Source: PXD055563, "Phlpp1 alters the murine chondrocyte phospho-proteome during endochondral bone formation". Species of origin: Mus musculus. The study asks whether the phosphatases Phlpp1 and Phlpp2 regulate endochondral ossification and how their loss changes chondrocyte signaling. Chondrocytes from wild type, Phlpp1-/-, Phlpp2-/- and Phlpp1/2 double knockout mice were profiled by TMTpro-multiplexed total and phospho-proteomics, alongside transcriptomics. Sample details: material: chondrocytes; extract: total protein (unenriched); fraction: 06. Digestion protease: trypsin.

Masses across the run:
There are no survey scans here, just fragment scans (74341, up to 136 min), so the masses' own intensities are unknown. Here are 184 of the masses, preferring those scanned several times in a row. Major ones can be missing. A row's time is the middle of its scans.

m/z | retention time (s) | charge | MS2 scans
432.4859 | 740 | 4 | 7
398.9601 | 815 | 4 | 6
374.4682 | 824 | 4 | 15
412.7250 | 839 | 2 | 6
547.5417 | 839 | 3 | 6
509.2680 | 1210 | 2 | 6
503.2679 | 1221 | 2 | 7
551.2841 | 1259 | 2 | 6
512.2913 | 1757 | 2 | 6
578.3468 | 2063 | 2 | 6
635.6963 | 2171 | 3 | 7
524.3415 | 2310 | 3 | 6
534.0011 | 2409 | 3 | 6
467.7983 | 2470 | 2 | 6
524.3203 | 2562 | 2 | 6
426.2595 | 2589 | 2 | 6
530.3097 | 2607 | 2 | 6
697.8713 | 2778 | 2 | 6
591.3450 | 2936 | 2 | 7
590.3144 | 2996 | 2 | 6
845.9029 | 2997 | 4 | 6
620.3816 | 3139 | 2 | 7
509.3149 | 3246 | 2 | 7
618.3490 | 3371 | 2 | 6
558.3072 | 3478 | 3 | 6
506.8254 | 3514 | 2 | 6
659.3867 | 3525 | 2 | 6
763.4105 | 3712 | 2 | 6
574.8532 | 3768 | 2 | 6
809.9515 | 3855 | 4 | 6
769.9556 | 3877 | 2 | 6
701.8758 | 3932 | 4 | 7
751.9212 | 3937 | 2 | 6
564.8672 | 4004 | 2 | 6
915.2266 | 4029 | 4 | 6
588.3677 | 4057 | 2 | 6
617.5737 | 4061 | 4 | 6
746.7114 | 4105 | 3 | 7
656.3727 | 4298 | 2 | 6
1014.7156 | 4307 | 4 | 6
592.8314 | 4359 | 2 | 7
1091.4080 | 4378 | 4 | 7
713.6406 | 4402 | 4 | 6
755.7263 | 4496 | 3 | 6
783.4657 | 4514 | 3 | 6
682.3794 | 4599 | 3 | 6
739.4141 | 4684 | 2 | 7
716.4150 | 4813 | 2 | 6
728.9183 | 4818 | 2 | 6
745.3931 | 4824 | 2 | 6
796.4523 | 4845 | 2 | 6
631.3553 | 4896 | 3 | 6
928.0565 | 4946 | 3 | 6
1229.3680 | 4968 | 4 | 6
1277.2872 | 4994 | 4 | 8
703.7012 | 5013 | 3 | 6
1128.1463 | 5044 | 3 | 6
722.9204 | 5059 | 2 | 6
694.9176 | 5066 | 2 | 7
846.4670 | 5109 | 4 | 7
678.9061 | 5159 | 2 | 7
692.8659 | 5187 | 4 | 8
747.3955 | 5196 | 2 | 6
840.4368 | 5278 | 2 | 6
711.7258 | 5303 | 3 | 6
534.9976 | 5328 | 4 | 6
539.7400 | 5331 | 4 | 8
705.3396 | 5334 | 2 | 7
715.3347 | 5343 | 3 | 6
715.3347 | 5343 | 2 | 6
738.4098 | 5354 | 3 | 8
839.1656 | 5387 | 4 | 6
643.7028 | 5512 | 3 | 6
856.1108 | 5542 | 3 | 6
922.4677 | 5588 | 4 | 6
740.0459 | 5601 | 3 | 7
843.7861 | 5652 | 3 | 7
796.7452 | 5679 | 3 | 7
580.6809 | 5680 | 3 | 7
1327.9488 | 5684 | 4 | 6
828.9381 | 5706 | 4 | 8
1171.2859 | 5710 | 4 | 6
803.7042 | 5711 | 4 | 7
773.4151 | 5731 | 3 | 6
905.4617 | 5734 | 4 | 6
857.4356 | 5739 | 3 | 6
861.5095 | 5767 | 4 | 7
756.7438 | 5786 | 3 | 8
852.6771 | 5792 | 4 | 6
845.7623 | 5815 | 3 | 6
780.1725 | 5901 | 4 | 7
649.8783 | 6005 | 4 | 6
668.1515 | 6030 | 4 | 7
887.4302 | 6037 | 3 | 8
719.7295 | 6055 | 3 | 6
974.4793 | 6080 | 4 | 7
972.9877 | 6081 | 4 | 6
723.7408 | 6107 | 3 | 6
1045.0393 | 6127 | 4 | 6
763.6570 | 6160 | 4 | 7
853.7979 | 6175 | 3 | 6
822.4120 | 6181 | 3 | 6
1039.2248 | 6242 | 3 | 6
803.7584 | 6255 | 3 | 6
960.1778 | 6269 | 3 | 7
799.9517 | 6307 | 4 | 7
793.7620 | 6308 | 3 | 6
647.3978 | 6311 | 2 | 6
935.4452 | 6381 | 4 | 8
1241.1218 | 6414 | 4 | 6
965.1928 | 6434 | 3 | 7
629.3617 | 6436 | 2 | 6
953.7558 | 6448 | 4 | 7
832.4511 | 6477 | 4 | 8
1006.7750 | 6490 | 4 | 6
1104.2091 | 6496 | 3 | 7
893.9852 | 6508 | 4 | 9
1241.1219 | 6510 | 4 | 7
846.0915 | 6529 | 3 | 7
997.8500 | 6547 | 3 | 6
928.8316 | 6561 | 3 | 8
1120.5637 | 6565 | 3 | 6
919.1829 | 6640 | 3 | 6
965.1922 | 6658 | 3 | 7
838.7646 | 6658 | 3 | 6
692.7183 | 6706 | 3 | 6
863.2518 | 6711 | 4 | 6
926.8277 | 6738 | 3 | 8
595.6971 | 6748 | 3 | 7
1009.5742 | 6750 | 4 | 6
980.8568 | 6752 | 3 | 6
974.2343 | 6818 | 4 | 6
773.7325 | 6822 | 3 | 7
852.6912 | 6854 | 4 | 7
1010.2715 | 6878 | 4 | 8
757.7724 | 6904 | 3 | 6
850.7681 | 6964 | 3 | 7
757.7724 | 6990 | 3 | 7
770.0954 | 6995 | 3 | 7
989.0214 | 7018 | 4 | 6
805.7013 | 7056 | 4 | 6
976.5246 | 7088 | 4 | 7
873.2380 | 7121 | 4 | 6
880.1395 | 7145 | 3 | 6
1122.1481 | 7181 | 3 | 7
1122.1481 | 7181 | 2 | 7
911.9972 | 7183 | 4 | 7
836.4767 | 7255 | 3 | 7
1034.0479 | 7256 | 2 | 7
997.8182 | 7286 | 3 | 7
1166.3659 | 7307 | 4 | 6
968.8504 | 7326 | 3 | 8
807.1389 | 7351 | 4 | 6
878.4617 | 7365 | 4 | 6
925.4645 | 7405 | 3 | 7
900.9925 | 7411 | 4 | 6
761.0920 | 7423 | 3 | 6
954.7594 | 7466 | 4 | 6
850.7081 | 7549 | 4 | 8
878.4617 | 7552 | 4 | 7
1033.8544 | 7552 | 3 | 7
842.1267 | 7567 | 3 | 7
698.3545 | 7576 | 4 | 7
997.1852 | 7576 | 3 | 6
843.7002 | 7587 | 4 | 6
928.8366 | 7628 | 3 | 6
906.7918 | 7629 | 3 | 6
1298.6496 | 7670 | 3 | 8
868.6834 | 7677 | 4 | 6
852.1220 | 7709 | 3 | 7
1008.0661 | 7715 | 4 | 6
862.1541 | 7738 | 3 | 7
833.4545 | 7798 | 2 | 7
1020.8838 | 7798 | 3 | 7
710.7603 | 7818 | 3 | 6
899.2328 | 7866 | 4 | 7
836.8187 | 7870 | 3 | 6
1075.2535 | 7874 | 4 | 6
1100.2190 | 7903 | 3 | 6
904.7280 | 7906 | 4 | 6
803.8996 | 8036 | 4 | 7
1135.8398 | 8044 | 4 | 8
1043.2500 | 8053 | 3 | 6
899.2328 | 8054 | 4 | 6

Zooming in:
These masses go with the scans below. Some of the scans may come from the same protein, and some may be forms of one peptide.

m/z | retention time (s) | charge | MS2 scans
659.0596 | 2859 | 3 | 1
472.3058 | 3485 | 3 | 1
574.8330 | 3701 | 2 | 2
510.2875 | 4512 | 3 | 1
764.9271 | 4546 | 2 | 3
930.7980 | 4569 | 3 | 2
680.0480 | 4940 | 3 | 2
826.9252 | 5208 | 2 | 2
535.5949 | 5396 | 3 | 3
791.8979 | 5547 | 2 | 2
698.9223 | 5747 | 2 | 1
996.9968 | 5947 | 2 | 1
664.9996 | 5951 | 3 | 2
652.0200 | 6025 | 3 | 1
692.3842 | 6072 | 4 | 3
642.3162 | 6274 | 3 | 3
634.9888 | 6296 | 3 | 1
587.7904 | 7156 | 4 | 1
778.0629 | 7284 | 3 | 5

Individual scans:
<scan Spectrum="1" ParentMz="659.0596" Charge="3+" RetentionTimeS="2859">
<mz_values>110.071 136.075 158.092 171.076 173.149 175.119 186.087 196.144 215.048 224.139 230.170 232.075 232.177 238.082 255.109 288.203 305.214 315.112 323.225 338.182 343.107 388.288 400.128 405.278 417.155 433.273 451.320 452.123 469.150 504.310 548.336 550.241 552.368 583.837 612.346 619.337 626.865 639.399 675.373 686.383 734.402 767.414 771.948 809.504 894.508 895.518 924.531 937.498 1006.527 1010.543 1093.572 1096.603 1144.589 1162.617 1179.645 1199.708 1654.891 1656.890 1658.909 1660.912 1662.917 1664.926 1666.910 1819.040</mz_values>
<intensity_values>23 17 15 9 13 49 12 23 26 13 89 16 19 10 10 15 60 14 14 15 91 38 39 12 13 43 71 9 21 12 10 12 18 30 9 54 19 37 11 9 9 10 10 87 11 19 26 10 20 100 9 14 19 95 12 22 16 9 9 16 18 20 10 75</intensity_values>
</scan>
Match: [+304.2071]-QADK[+304.2071]N[+0.9840]GISTK[+304.2071] (0.99)
Assignments: 809.504 y5 | 451.320 y1 | 305.214 tag ion | 619.337 b3 | 433.273 b1 | 639.399 y3 | 583.837 b5²⁺ | 924.531 y6 | 552.368 y2 | 405.278 a1 | 504.310 b2 | 771.948 y9²⁺ | 612.346 b6²⁺ | 734.402 int. ADK[+304.2071]N[+0.9840]

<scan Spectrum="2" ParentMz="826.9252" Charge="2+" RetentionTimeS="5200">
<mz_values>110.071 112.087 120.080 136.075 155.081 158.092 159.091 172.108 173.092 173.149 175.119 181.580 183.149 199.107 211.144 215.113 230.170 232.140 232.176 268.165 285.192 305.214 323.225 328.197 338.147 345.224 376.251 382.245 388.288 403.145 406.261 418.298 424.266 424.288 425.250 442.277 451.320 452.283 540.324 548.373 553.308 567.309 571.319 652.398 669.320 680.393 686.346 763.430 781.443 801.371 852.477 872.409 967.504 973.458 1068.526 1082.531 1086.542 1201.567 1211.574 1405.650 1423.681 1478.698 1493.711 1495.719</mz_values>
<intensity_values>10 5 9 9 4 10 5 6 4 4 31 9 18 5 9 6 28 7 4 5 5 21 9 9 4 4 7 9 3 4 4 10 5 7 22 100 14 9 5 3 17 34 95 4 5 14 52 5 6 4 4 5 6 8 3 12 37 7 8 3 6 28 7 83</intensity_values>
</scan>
Match: [+304.2071]-FDITADDEPLGR (0.99)
Assignments: 442.277 y4 | 571.319 y5 | 686.346 y6 | 1086.542 y10 | 567.309 b2 | 175.119 y1 | 425.250 y4-NH3 | 305.214 tag ion | 183.149 int. PL-CO | 553.308 y5-H2O | 680.393 b3 | 1082.531 b7 | 158.092 y1-NH3 | 211.144 int. PL | 452.283 b1 | 120.080 imm(F) | 328.197 y3-NH3 | 1211.574 b8 | 973.458 y9 | 1201.567 y11 | 424.288 a1 | 232.140 y2 | 215.113 y2-NH3 | 781.443 b4 | 967.504 b6 | 872.409 y8 | 424.266 y4-H2O | 763.430 b4-H2O | 268.165 int. PLG | 112.087 imm(R-NH3) | 669.320 y6-NH3 | 403.145 int. TADD | 652.398 a3 | 345.224 y3 | 801.371 y7 | 852.477 b5 | 173.092 int. TA | 155.081 int. TA-H2O | 1068.526 y10-H2O

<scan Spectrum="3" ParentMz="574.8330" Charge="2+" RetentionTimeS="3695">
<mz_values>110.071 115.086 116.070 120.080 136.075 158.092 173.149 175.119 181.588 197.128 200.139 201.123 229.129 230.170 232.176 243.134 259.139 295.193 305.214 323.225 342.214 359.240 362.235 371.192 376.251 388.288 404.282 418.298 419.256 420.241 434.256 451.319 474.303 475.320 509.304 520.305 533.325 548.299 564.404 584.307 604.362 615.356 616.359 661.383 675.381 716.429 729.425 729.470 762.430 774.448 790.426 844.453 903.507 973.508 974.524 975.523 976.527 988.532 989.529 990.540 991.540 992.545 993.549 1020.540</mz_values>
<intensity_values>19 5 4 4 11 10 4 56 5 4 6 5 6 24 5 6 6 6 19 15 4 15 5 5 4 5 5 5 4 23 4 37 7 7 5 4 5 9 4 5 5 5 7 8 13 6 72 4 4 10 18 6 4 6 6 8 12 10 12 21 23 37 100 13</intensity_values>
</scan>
Match: [+304.2071]-DGALELAR (0.98)
Assignments: 729.425 y7 | 175.119 y1 | 420.241 b1 | 305.214 tag ion | 790.426 b5 | 359.240 y3 | 158.092 y1-NH3 | 548.299 b3 | 661.383 b4 | 229.129 y2-NH3 | 371.192 int. GALE | 903.507 b6 | 342.214 y3-NH3 | 762.430 a5 | 520.305 a3

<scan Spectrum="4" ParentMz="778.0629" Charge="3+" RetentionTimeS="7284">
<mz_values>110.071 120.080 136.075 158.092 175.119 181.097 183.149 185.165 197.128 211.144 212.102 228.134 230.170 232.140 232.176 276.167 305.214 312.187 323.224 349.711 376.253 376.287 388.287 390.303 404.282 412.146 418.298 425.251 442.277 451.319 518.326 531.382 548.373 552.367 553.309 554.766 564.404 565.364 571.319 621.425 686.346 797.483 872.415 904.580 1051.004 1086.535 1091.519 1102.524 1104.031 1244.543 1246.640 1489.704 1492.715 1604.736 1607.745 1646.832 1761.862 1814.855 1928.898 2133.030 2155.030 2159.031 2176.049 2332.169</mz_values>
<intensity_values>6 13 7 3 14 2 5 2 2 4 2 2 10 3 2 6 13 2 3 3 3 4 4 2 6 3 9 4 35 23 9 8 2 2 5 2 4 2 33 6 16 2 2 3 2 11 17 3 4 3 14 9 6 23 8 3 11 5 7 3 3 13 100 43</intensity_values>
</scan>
Against scan 2, the neutral mass is about 679.33 Da heavier. The peaks in common include scan 2's y1, y2, y4, y5, y6, y8 and y10. Shifted by that mass: scan 2's b2 to 1246.640 (b8 here), b6 to 1646.832 (b12 here), b7 to 1761.862 (b13 here).
Match: [+304.2071]-VNPTVFFDITADDEPLGR, carrying a sodium ion in place of a proton (+21.982 Da) at an undetermined site (0.90)
Assignments: 2332.169 parent | 442.277 y4 | 571.319 y5 | 686.346 y6 | 1246.640 b8 | 175.119 y1 | 120.080 imm(F) | 305.214 tag ion | 1086.535 y10 | 1761.862 b13 | 518.326 b2 | 1928.898 y17 | 404.282 b1 | 553.309 y5-H2O | 1814.855 y16 | 425.251 y4-NH3 | 376.287 a1 | 158.092 y1-NH3 | 1646.832 b12 | 232.140 y2 | 797.483 b5-H2O | 872.415 y8

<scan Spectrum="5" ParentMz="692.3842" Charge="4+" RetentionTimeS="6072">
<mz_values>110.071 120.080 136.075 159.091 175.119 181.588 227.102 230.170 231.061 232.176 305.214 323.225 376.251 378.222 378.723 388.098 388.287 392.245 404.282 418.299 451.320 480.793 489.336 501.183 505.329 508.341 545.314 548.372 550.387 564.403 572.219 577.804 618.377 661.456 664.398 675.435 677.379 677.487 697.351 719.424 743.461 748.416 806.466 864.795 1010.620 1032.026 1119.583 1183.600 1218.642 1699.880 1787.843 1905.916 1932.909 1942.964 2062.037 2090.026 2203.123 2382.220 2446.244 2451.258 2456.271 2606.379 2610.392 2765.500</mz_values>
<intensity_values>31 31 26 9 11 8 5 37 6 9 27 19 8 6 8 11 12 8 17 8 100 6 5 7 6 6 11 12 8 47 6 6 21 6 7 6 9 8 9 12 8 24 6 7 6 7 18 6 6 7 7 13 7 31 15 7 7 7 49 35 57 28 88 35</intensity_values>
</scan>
Match: [+304.2071]-SIYGEK[+304.2071]FEDENFILK[+304.2071] + a sodium ion in place of a proton (+21.982 Da) (site open) (0.90)
Assignments: 451.320 y1 | 564.403 y2 | 120.080 imm(F) | 1942.964 b11 | 305.214 tag ion | 136.075 imm(Y) | 2062.037 a12 | 545.314 y6²⁺ | 392.245 b1 | 677.487 y3 | 2203.123 b13 | 2090.026 b12 | 505.329 b2

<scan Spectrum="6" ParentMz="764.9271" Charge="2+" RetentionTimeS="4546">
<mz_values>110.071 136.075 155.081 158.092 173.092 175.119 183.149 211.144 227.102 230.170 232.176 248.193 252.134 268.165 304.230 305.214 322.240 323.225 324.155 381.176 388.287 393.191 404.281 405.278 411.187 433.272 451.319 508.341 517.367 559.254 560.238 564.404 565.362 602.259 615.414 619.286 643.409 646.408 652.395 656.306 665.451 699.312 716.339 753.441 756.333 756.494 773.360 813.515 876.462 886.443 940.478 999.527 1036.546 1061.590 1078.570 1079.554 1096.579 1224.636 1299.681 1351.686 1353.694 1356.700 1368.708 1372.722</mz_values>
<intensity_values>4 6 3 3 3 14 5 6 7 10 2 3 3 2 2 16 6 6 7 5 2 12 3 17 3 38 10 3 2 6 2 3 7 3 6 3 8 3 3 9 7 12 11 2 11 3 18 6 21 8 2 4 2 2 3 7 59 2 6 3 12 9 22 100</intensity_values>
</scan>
Match: [+304.2071]-QPLLGPPESMR (0.99)
Assignments: 1096.579 y10 | 433.272 b1 | 773.360 y7 | 405.278 a1 | 305.214 tag ion | 175.119 y1 | 699.312 y6-NH3 | 393.191 y3 | 716.339 y6 | 756.333 y7-NH3 | 886.443 y8 | 643.409 b3 | 227.102 int. PE | 1079.554 y10-NH3 | 324.155 int. PPE | 813.515 b5 | 211.144 int. PL | 615.414 a3 | 381.176 int. GPPE | 183.149 int. PL-CO | 999.527 y9 | 602.259 y5-NH3 | 756.494 b4 | 155.081 int. GP | 158.092 y1-NH3 | 411.187 int. PPES | 619.286 y5 | 252.134 int. GPP | 1078.570 y10-H2O | 268.165 int. LGP
Probable second peptide in the scan: [+304.2071]-VLEDDPEATYTTSGGK[+304.2071] (3+, m/z 764.40): 451.319 y1 | 508.341 y2 | 517.367 b2 | 565.362 y3 | 646.408 b3 | 652.395 y4 | 753.441 y5 | 876.462 b5

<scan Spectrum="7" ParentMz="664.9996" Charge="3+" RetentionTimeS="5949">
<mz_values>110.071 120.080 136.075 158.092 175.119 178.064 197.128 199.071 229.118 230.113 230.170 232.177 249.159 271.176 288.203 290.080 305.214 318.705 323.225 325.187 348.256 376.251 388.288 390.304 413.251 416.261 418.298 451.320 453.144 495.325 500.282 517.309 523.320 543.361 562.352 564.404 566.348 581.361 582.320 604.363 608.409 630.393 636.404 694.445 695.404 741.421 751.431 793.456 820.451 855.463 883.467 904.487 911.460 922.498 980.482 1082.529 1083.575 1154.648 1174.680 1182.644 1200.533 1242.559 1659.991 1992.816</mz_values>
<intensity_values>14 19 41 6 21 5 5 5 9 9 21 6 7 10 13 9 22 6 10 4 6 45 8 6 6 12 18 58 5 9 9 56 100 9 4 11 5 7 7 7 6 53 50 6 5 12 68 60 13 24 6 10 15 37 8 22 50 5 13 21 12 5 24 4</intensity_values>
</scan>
Match: [+304.2071]-AFLDC[+57.0215]C[+57.0215]EYITQLR (0.99)
Assignments: 523.320 b2 | 751.431 b4 | 793.456 y6 | 517.309 y4 | 630.393 y5 | 636.404 b3 | 376.251 b1 | 136.075 imm(Y) | 922.498 y7 | 1082.529 y8 | 305.214 tag ion | 175.119 y1 | 120.080 imm(F) | 911.460 b5 | 288.203 y2 | 416.261 y3 | 1200.533 b7 | 904.487 y7-H2O | 271.176 y2-NH3 | 495.325 a2 | 500.282 y4-NH3 | 290.080 int. C[+57.0215]E | 230.113 int. TQ | 229.118 int. LD | 883.467 a5 | 158.092 y1-NH3 | 608.409 a3 | 348.256 a1 | 1242.559 y9 | 453.144 int. C[+57.0215]EY

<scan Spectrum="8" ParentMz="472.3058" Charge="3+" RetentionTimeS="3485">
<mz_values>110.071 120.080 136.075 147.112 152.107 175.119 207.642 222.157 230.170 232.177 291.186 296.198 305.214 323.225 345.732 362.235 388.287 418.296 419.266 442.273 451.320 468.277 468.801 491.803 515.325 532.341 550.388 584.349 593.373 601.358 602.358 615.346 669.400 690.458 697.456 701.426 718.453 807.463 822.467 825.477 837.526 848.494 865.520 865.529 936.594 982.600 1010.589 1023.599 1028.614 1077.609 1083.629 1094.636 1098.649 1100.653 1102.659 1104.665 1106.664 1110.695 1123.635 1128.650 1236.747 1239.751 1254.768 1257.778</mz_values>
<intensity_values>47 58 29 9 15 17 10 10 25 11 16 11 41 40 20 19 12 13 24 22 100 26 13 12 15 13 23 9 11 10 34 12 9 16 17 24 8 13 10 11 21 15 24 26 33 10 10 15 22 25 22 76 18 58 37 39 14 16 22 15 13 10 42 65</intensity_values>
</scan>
Match: [+304.2071]-RASVFVK[+304.2071] (0.95)
Assignments: 451.320 y1 | 120.080 imm(F) | 305.214 tag ion | 602.358 b3-NH3 | 701.426 b4-NH3 | 865.520 b5 | 550.388 y2 | 837.526 a5 | 697.456 y3 | 690.458 a4 | 515.325 b2-NH3 | 848.494 b5-NH3 | 718.453 b4

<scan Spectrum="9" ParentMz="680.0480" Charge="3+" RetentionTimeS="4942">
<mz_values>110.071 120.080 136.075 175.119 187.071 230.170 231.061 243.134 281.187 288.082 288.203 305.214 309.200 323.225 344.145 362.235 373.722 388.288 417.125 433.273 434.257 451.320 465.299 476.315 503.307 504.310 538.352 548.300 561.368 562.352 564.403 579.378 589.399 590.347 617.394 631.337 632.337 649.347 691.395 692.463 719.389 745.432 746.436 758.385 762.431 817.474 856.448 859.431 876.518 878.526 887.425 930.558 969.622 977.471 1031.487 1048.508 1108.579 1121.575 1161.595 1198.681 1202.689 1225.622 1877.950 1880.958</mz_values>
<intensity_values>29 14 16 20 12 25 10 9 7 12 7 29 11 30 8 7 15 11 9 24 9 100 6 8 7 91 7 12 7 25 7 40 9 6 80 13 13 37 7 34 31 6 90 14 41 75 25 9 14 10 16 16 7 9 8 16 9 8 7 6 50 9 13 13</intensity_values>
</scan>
Match: [+304.2071]-GAAIEALN[+0.9840]DGELQK[+304.2071] (0.95)
Assignments: 451.320 y1 | 504.310 b3 | 746.436 b5 | 617.394 b4 | 817.474 b6 | 579.378 y2 | 692.463 y3 | 305.214 tag ion | 562.352 y2-NH3 | 433.273 b2 | 930.558 b7 | 187.071 int. GE | 288.082 int. N[+0.9840]DG | 878.526 y5 | 231.061 int. N[+0.9840]D | 1108.579 y7 | 589.399 a4 | 243.134 int. IE | 417.125 int. N[+0.9840]DGE | 344.145 int. LN[+0.9840]D | 476.315 a3 | 561.368 y2-H2O | 362.235 b1

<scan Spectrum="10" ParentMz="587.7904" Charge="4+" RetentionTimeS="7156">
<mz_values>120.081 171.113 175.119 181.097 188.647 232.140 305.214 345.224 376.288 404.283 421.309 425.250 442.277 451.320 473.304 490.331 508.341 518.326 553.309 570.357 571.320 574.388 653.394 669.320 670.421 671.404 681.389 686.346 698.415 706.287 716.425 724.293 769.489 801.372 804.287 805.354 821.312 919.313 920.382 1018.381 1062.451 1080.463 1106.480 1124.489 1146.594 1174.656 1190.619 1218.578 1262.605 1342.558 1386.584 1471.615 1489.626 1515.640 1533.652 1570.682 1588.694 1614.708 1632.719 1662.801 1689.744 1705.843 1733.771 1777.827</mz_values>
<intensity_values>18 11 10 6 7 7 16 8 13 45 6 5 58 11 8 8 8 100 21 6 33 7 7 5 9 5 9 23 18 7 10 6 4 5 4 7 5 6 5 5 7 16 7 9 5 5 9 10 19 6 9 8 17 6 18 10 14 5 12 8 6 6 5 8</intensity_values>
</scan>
Compared with scan 4, the neutral mass is about 15.97 Da heavier. Shared peaks include that scan's b1, b2, y1, y2, y4, y5 and y6. Shifted by that mass: scan 4's b12 to 1662.801, b13 to 1777.827.
Match: [+304.2071]-VNPTVFFDITADDEPLGR with a calcium ion in place of two protons (+37.947 Da); the site is not settled (0.90)
Assignments: 518.326 b2 | 442.277 y4 | 404.283 b1 | 571.320 y5 | 686.346 y6 | 553.309 y5-H2O | 698.415 b4-H2O | 120.081 imm(F) | 1533.652 y13 | 305.214 tag ion | 376.288 a1 | 1632.719 y14 | 171.113 int. LG | 716.425 b4 | 175.119 y1 | 1124.489 y10 | 1386.584 y12 | 1777.827 b13 | 345.224 y3 | 1662.801 b12 | 490.331 a2 | 232.140 y2 | 1106.480 y10-H2O | 1515.640 y13-H2O | 821.312 y7-H2O | 1733.771 y15 | 425.250 y4-NH3 | 1614.708 y14-H2O | 669.320 y6-NH3

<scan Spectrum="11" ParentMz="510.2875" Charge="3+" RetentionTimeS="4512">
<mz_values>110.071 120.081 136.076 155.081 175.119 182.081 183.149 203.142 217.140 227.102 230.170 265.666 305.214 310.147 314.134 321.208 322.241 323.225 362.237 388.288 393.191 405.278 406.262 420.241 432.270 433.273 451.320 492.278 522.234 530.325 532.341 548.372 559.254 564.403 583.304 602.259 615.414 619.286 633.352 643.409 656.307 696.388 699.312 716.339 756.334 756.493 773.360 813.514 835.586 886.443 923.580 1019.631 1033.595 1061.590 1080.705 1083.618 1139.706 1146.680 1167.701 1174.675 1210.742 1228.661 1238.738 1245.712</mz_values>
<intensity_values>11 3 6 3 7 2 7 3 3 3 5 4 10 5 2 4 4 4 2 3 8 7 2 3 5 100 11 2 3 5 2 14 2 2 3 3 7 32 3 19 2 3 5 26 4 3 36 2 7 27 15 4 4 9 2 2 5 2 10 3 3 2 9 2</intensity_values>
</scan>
Same neutral mass as scan 6, at another charge. The peaks in common include that scan's b4, b5, y1, y3, y5, y6, y7 and y8.
Match: [+304.2071]-QPLLGPPESMR (0.99)
Assignments: 433.273 b1 | 773.360 y7 | 619.286 y5 | 886.443 y8 | 716.339 y6 | 643.409 b3 | 305.214 tag ion | 393.191 y3 | 405.278 a1 | 615.414 a3 | 175.119 y1 | 699.312 y6-NH3 | 530.325 b2 | 310.147 y5²⁺ | 756.334 y7-NH3 | 522.234 y4 | 155.081 int. GP | 602.259 y5-NH3 | 756.493 b4 | 227.102 int. PE | 813.514 b5 | 314.134 int. PES

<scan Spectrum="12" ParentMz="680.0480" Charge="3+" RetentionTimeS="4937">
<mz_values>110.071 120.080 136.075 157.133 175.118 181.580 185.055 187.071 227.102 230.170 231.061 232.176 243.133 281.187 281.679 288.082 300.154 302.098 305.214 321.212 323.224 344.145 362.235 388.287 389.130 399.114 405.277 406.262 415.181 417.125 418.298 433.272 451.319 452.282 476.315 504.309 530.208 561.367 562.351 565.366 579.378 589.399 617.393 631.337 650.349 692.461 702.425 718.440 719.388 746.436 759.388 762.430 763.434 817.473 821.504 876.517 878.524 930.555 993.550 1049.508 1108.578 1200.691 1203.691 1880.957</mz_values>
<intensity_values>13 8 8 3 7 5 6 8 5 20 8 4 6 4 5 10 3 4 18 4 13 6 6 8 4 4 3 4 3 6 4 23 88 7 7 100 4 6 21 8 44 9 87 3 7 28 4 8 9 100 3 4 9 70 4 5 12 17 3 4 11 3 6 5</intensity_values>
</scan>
Same precursor as scan 9 and at about the same time. The peaks in common include that scan's b5, b6, b7, y1, y2, y3, y5 and y7.
Match: [+304.2071]-GAAIEALN[+0.9840]DGELQK[+304.2071] (0.99)
Assignments: 504.309 b3 | 746.436 b5 | 451.319 y1 | 617.393 b4 | 817.473 b6 | 579.378 y2 | 692.461 y3 | 433.272 b2 | 562.351 y2-NH3 | 305.214 tag ion | 930.555 b7 | 878.524 y5 | 1108.578 y7 | 288.082 int. N[+0.9840]DG | 589.399 a4 | 187.071 int. GE | 231.061 int. N[+0.9840]D | 718.440 a5 | 476.315 a3 | 417.125 int. N[+0.9840]DGE | 561.367 y2-H2O | 362.235 b1 | 344.145 int. LN[+0.9840]D | 243.133 int. IE | 281.679 y2-NH3²⁺ | 302.098 int. DGE | 821.504 y4 | 993.550 y6 | 300.154 int. ALN[+0.9840] | 405.277 a2 | 415.181 int. ALN[+0.9840]D

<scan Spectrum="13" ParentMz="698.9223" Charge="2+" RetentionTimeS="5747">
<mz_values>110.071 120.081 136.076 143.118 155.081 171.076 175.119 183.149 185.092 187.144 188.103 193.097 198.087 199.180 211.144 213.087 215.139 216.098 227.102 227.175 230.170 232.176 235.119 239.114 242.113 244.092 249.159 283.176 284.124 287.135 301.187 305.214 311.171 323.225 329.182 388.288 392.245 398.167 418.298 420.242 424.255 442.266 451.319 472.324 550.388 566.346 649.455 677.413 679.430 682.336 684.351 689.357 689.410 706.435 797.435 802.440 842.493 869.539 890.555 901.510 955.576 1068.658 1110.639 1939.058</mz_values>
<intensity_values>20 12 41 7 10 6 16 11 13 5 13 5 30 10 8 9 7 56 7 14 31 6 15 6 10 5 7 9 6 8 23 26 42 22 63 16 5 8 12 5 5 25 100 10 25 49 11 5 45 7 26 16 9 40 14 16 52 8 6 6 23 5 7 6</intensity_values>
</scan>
Match: NTLIIYLDK[+304.2071] (0.99)
Assignments: 451.319 y1 | 329.182 b3 | 216.098 b2 | 842.493 y4 | 566.346 y2 | 679.430 y3 | 311.171 b3-H2O | 136.076 imm(Y) | 198.087 b2-H2O | 305.214 tag ion | 442.266 b4 | 301.187 a3 | 955.576 y5 | 227.175 int. LI | 188.103 a2 | 199.180 int. LI-CO | 215.139 int. TL | 1068.658 y6 | 187.144 int. TL-CO | 424.255 b4-H2O

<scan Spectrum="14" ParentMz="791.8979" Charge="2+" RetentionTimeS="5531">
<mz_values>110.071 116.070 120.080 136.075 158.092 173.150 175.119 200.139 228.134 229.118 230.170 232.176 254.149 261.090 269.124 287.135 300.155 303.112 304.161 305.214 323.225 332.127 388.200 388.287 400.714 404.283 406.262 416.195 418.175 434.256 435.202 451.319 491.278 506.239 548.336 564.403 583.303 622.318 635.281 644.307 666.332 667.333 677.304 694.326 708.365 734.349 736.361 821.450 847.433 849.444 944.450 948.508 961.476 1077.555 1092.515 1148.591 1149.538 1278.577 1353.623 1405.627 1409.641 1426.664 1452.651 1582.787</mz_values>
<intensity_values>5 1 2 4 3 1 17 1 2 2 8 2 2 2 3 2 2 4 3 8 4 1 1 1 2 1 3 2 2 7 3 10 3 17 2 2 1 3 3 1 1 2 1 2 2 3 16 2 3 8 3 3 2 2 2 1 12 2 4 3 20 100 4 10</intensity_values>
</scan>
Match: [+304.2071]-EGMNIVEAMER (0.99)
Assignments: 506.239 y4 | 175.119 y1 | 736.361 b4 | 1149.538 y10 | 1582.787 parent | 849.444 b5 | 305.214 tag ion | 434.256 b1 | 303.112 int. GMN | 406.262 a1 | 944.450 y8-NH3 | 622.318 b3 | 158.092 y1-NH3 | 635.281 y5 | 435.202 y3 | 734.349 y6 | 948.508 b6 | 491.278 b2 | 304.161 y2 | 847.433 y7 | 1077.555 b7 | 418.175 y3-NH3 | 961.476 y8 | 416.195 int. GMNI | 821.450 a5 | 708.365 a4 | 287.135 y2-NH3 | 1092.515 y9 | 300.155 int. VEA | 332.127 int. EAM | 1148.591 b8

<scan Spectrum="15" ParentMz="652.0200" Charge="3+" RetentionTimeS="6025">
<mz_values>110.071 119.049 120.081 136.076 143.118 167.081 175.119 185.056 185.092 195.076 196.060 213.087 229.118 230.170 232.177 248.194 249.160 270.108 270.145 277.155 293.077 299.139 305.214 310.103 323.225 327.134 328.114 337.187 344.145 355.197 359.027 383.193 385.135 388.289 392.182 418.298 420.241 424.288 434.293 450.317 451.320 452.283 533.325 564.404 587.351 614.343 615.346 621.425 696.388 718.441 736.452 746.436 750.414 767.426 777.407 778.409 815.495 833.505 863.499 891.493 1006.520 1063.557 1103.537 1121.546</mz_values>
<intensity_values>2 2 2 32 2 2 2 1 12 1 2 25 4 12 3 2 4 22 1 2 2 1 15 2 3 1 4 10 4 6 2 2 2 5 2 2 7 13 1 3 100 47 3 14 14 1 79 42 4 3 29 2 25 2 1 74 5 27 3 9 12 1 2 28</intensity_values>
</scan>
Match: [+304.2071]-FYYIDDPDGLK[+304.2071] (0.99)
Assignments: 451.320 y1 | 615.346 b2 | 778.409 b3 | 452.283 b1 | 621.425 y3 | 136.076 imm(Y) | 736.452 y4 | 1121.546 b6 | 833.505 y5 | 750.414 a3 | 213.087 int. DP | 270.108 int. PDG | 305.214 tag ion | 564.404 y2 | 587.351 a2 | 424.288 a1 | 1006.520 b5 | 185.092 int. DP-CO | 891.493 b4 | 815.495 y5-H2O | 344.145 int. IDD | 249.160 int. YI-CO | 328.114 int. DDP | 229.118 int. ID | 718.441 y4-H2O | 863.499 a4 | 385.135 int. DPDG | 120.081 imm(F) | 383.193 int. PDGL | 1103.537 b6-H2O | 277.155 int. YI | 392.182 int. YID | 1063.557 y7 | 299.139 int. YY-CO | 434.293 y1-NH3 | 327.134 int. YY

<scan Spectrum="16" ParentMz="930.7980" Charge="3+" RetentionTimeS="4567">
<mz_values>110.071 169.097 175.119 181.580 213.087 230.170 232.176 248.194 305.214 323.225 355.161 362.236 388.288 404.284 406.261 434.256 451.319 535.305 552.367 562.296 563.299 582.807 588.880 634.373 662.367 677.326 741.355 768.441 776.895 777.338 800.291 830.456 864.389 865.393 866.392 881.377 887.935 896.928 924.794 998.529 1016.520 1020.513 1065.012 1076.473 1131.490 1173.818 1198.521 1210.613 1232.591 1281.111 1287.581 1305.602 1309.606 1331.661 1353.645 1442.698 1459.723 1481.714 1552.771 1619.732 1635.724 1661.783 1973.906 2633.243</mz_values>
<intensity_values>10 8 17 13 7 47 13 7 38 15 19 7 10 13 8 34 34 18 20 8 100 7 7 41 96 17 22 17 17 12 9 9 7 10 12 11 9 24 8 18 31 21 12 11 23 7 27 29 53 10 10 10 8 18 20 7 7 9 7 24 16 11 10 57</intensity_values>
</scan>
Match: no reliable match

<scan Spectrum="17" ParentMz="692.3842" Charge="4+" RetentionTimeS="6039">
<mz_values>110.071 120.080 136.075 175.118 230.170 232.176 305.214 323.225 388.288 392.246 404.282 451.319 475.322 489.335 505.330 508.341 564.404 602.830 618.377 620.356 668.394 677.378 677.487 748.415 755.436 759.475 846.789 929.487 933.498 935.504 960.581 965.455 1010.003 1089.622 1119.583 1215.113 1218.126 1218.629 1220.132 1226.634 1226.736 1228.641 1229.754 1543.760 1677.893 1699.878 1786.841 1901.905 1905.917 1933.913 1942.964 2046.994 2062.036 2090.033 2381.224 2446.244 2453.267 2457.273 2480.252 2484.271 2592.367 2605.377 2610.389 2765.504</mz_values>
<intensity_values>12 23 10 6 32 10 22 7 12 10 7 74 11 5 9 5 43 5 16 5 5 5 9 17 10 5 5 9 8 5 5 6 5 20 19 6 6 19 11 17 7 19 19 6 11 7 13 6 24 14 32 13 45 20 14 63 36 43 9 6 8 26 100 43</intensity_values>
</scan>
Match: none found

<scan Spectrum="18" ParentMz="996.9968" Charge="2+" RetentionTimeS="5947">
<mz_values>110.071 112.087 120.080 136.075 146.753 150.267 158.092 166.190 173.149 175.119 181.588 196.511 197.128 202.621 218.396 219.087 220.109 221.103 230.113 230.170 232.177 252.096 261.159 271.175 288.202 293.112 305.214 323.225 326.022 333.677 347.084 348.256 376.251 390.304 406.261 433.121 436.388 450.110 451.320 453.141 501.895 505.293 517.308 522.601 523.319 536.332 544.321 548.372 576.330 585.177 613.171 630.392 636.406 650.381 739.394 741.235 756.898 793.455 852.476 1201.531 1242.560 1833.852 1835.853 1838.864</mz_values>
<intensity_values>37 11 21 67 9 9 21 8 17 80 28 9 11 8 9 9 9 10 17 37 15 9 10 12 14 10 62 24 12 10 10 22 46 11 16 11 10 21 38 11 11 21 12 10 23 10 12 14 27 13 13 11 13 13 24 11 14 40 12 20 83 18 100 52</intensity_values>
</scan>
Same neutral mass as scan 7, in a different charge state and at about the same time. The peaks in common include scan 7's b2, b3, y1, y2, y4, y5, y6 and y9.
Match: [+304.2071]-AFLDC[+57.0215]C[+57.0215]EYITQLR (0.99)
Assignments: 1242.560 y9 | 175.119 y1 | 136.075 imm(Y) | 305.214 tag ion | 376.251 b1 | 793.455 y6 | 523.319 b2 | 348.256 a1 | 158.092 y1-NH3 | 120.080 imm(F) | 450.110 int. C[+57.0215]C[+57.0215]E | 288.202 y2 | 613.171 int. C[+57.0215]C[+57.0215]EY | 636.406 b3 | 517.308 y4 | 271.175 y2-NH3 | 453.141 int. C[+57.0215]EY | 630.392 y5 | 112.087 imm(R-NH3)

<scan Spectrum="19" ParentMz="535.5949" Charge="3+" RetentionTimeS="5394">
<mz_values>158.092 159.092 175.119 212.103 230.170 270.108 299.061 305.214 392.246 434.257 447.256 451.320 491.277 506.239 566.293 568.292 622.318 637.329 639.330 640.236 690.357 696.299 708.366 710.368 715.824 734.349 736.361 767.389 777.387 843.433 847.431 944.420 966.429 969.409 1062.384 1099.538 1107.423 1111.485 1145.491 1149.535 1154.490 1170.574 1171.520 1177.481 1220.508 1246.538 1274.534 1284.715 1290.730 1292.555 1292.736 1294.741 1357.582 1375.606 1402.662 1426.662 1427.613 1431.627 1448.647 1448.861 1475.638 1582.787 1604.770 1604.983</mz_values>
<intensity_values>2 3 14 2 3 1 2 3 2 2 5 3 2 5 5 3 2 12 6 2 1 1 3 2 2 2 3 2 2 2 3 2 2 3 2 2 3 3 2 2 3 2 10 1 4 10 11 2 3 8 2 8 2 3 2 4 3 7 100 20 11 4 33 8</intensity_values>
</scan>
Match: [+304.2071]-EGMNIVEAMER and a sodium ion in place of a proton (+21.982 Da), position not fixed by the fragments (0.40); else another sequence or form (0.60)
Assignments: 1604.770 parent | 175.119 y1 | 1171.520 y10 | 506.239 y4 | 708.366 a4 | 305.214 tag ion | 1154.490 y10-NH3 | 736.361 b4 | 491.277 b2 | 434.257 b1 | 1099.538 b7 | 622.318 b3 | 966.429 y8-NH3 | 640.236 y5-NH3 | 158.092 y1-NH3 | 1170.574 b8

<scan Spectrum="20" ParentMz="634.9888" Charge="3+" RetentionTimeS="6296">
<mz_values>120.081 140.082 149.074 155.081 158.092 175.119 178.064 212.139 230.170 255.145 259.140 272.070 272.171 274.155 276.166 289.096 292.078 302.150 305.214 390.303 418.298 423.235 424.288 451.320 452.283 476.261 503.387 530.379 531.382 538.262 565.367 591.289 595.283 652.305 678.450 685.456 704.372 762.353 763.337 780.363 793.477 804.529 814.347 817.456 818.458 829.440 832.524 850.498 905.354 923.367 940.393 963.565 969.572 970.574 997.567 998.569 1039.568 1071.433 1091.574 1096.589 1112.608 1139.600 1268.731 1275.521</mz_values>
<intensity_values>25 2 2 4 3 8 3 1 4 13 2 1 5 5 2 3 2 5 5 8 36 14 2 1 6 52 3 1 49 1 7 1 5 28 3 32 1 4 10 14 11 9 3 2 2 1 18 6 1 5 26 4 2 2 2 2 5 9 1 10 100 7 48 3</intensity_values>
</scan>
Match: [+304.2071]-IIPGFMC[+57.0215]QGGDFTR (0.99)
Assignments: 531.382 b2 | 418.298 b1 | 685.456 b4 | 652.305 y6 | 940.393 y8 | 120.081 imm(F) | 832.524 b5 | 423.235 y3 | 780.363 y7 | 763.337 y7-NH3 | 804.529 a5 | 1071.433 y9 | 390.303 a1 | 175.119 y1 | 305.214 tag ion | 595.283 y5 | 302.150 int. PGF | 923.367 y8-NH3 | 155.081 int. PG | 963.565 b6 | 762.353 y7-H2O | 289.096 int. C[+57.0215]Q | 503.387 a2 | 158.092 y1-NH3 | 1275.521 y11 | 276.166 y2 | 259.140 y2-NH3 | 292.078 int. MC[+57.0215] | 538.262 y4

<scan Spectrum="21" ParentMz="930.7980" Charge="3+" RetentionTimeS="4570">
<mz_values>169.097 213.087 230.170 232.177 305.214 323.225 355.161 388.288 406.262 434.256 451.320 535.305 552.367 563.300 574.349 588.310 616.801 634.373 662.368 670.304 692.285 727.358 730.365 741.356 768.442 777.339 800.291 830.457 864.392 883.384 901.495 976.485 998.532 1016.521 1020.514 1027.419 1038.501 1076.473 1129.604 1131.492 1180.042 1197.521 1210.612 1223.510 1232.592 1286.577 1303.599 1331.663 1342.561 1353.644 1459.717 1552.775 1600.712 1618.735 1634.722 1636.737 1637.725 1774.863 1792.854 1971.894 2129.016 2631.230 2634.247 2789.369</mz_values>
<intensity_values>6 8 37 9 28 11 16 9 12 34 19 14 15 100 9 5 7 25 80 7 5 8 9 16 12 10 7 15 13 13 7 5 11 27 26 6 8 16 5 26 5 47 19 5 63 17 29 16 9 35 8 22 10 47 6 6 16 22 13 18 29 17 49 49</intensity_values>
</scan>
Match: [+304.2071]-EEVPAADLSDQVPDTESETK[+304.2071] with a sodium ion in place of a proton (+21.982 Da); the site is not settled (0.90)
Assignments: 563.300 b2 | 662.368 b3 | 1232.592 y8 | 434.256 b1 | 2129.016 y17 | 305.214 tag ion | 1016.521 b7 | 634.373 a3 | 1774.863 y13 | 451.320 y1 | 1331.663 b10 | 355.161 int. PAAD | 552.367 y2 | 830.457 b5 | 535.305 a2 | 1792.854 b14 | 768.442 y4 | 406.262 a1 | 998.532 y6 | 730.365 y10²⁺ | 1459.717 b11 | 616.801 y8²⁺ | 901.495 b6 | 169.097 int. PA | 1129.604 b8

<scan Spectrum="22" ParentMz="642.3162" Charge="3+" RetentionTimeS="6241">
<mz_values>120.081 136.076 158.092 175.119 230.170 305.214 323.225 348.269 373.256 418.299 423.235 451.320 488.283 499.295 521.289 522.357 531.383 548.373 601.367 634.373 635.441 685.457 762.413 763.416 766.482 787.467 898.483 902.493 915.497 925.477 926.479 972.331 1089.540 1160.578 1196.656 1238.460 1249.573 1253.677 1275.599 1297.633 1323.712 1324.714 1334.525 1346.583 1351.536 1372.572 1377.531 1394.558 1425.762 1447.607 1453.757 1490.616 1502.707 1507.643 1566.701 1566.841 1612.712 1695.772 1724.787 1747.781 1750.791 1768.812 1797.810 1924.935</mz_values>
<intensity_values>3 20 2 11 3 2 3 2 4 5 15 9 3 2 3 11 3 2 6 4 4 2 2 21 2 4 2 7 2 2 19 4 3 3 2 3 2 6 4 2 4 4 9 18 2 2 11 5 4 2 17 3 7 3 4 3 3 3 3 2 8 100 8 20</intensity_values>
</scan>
Match: [+304.2071]-IIPGFMC[+57.0215]QGGDFTR with a sodium ion in place of a proton (+21.982 Da); the site is not settled (0.40); else another sequence or form (0.60)
Assignments: 1924.935 parent | 423.235 y3 | 175.119 y1 | 1377.531 y12-NH3 | 1502.707 b11 | 1394.558 y12 | 418.299 b1 | 1507.643 y13 | 531.383 b2 | 120.081 imm(F) | 1490.616 y13-NH3 | 305.214 tag ion | 685.457 b4 | 158.092 y1-NH3

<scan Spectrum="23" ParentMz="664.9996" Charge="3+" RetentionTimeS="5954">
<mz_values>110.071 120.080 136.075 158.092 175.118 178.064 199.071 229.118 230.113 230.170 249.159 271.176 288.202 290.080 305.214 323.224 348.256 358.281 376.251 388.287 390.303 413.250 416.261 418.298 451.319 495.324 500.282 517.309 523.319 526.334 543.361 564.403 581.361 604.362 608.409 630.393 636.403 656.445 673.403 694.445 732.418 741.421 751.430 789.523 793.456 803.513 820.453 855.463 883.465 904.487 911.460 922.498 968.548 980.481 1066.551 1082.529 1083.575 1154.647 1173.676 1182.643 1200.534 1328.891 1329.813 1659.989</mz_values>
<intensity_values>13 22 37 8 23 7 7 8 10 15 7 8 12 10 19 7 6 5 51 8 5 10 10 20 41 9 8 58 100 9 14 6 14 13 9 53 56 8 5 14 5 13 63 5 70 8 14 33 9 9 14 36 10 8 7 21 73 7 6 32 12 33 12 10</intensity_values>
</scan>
Same precursor as scan 7 and at about the same time. Recurring here: that scan's y1, y2, y3, y4, y5, y6, y7 and y8.
Match: [+304.2071]-AFLDC[+57.0215]C[+57.0215]EYITQLR (0.99)
Assignments: 523.319 b2 | 793.456 y6 | 751.430 b4 | 517.309 y4 | 636.403 b3 | 630.393 y5 | 376.251 b1 | 136.075 imm(Y) | 922.498 y7 | 175.118 y1 | 120.080 imm(F) | 1082.529 y8 | 305.214 tag ion | 911.460 b5 | 1200.534 b7 | 288.202 y2 | 230.113 int. TQ | 290.080 int. C[+57.0215]E | 416.261 y3 | 883.465 a5 | 608.409 a3 | 904.487 y7-H2O | 495.324 a2 | 229.118 int. LD | 271.176 y2-NH3 | 158.092 y1-NH3 | 500.282 y4-NH3 | 348.256 a1

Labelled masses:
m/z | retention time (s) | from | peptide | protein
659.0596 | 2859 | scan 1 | [+304.2071]-QADK[+304.2071]N[+0.9840]GISTK[+304.2071] | C3 of Bos taurus, a contaminant
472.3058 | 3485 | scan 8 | [+304.2071]-RASVFVK[+304.2071] | St13
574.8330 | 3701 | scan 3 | [+304.2071]-DGALELAR | C3 of Bos taurus, a contaminant
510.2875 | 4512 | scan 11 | [+304.2071]-QPLLGPPESMR | Eif3c
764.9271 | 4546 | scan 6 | [+304.2071]-QPLLGPPESMR | Eif3c
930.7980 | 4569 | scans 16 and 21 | [+304.2071]-EEVPAADLSDQVPDTESETK[+304.2071] with a sodium ion in place of a proton (+21.982 Da) (unlocalised) | C3 of Bos taurus, a contaminant
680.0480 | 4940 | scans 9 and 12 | [+304.2071]-GAAIEALN[+0.9840]DGELQK[+304.2071] | St13
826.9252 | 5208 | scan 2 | [+304.2071]-FDITADDEPLGR | Ppia
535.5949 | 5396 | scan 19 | [+304.2071]-EGMNIVEAMER with a sodium ion in place of a proton (+21.982 Da); the site is not settled (only a guess) | Ppia, if the peptide is right
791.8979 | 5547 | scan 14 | [+304.2071]-EGMNIVEAMER | Ppia
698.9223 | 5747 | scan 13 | NTLIIYLDK[+304.2071] | C3 of Bos taurus, a contaminant
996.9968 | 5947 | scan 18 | [+304.2071]-AFLDC[+57.0215]C[+57.0215]EYITQLR | C3 of Bos taurus, a contaminant
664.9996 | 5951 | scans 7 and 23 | [+304.2071]-AFLDC[+57.0215]C[+57.0215]EYITQLR | C3 of Bos taurus, a contaminant
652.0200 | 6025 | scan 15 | [+304.2071]-FYYIDDPDGLK[+304.2071] | C3 of Bos taurus, a contaminant
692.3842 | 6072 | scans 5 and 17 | [+304.2071]-SIYGEK[+304.2071]FEDENFILK[+304.2071] + a sodium ion in place of a proton (+21.982 Da) (site open) | Ppia
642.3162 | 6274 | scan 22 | [+304.2071]-IIPGFMC[+57.0215]QGGDFTR with a sodium ion in place of a proton (+21.982 Da) (unlocalised) (only a guess) | Ppia, if the peptide is right
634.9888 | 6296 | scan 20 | [+304.2071]-IIPGFMC[+57.0215]QGGDFTR | Ppia
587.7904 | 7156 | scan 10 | [+304.2071]-VNPTVFFDITADDEPLGR and a calcium ion in place of two protons (+37.947 Da), position not fixed by the fragments | Ppia
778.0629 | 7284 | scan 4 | [+304.2071]-VNPTVFFDITADDEPLGR + a sodium ion in place of a proton (+21.982 Da) (site open) | Ppia

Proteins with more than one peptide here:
- Scans 1, 3, 7, 13, 15, 18, 21 and 23: 6 peptides of Complement C3 (C3, Q2UVX4, Bos taurus), a common contaminant. These scans cover residues 241-251, 721-733, 739-746, 779-788, 959-978 and 1440-1448 of its 1661 residues.
- Scans 2, 4, 5, 10, 14 and 20: 5 peptides of Peptidyl-prolyl cis-trans isomerase A (Ppia, P17742). These scans cover residues 2-19, 56-69, 77-91 and 134-144 of its 164 residues. Scans 19 and 22 may belong here too.
- Scans 8, 9 and 12: 2 peptides of Hsc70-interacting protein (St13, Q99L47). These scans cover residues 118-131 and 153-159 of its 371 residues.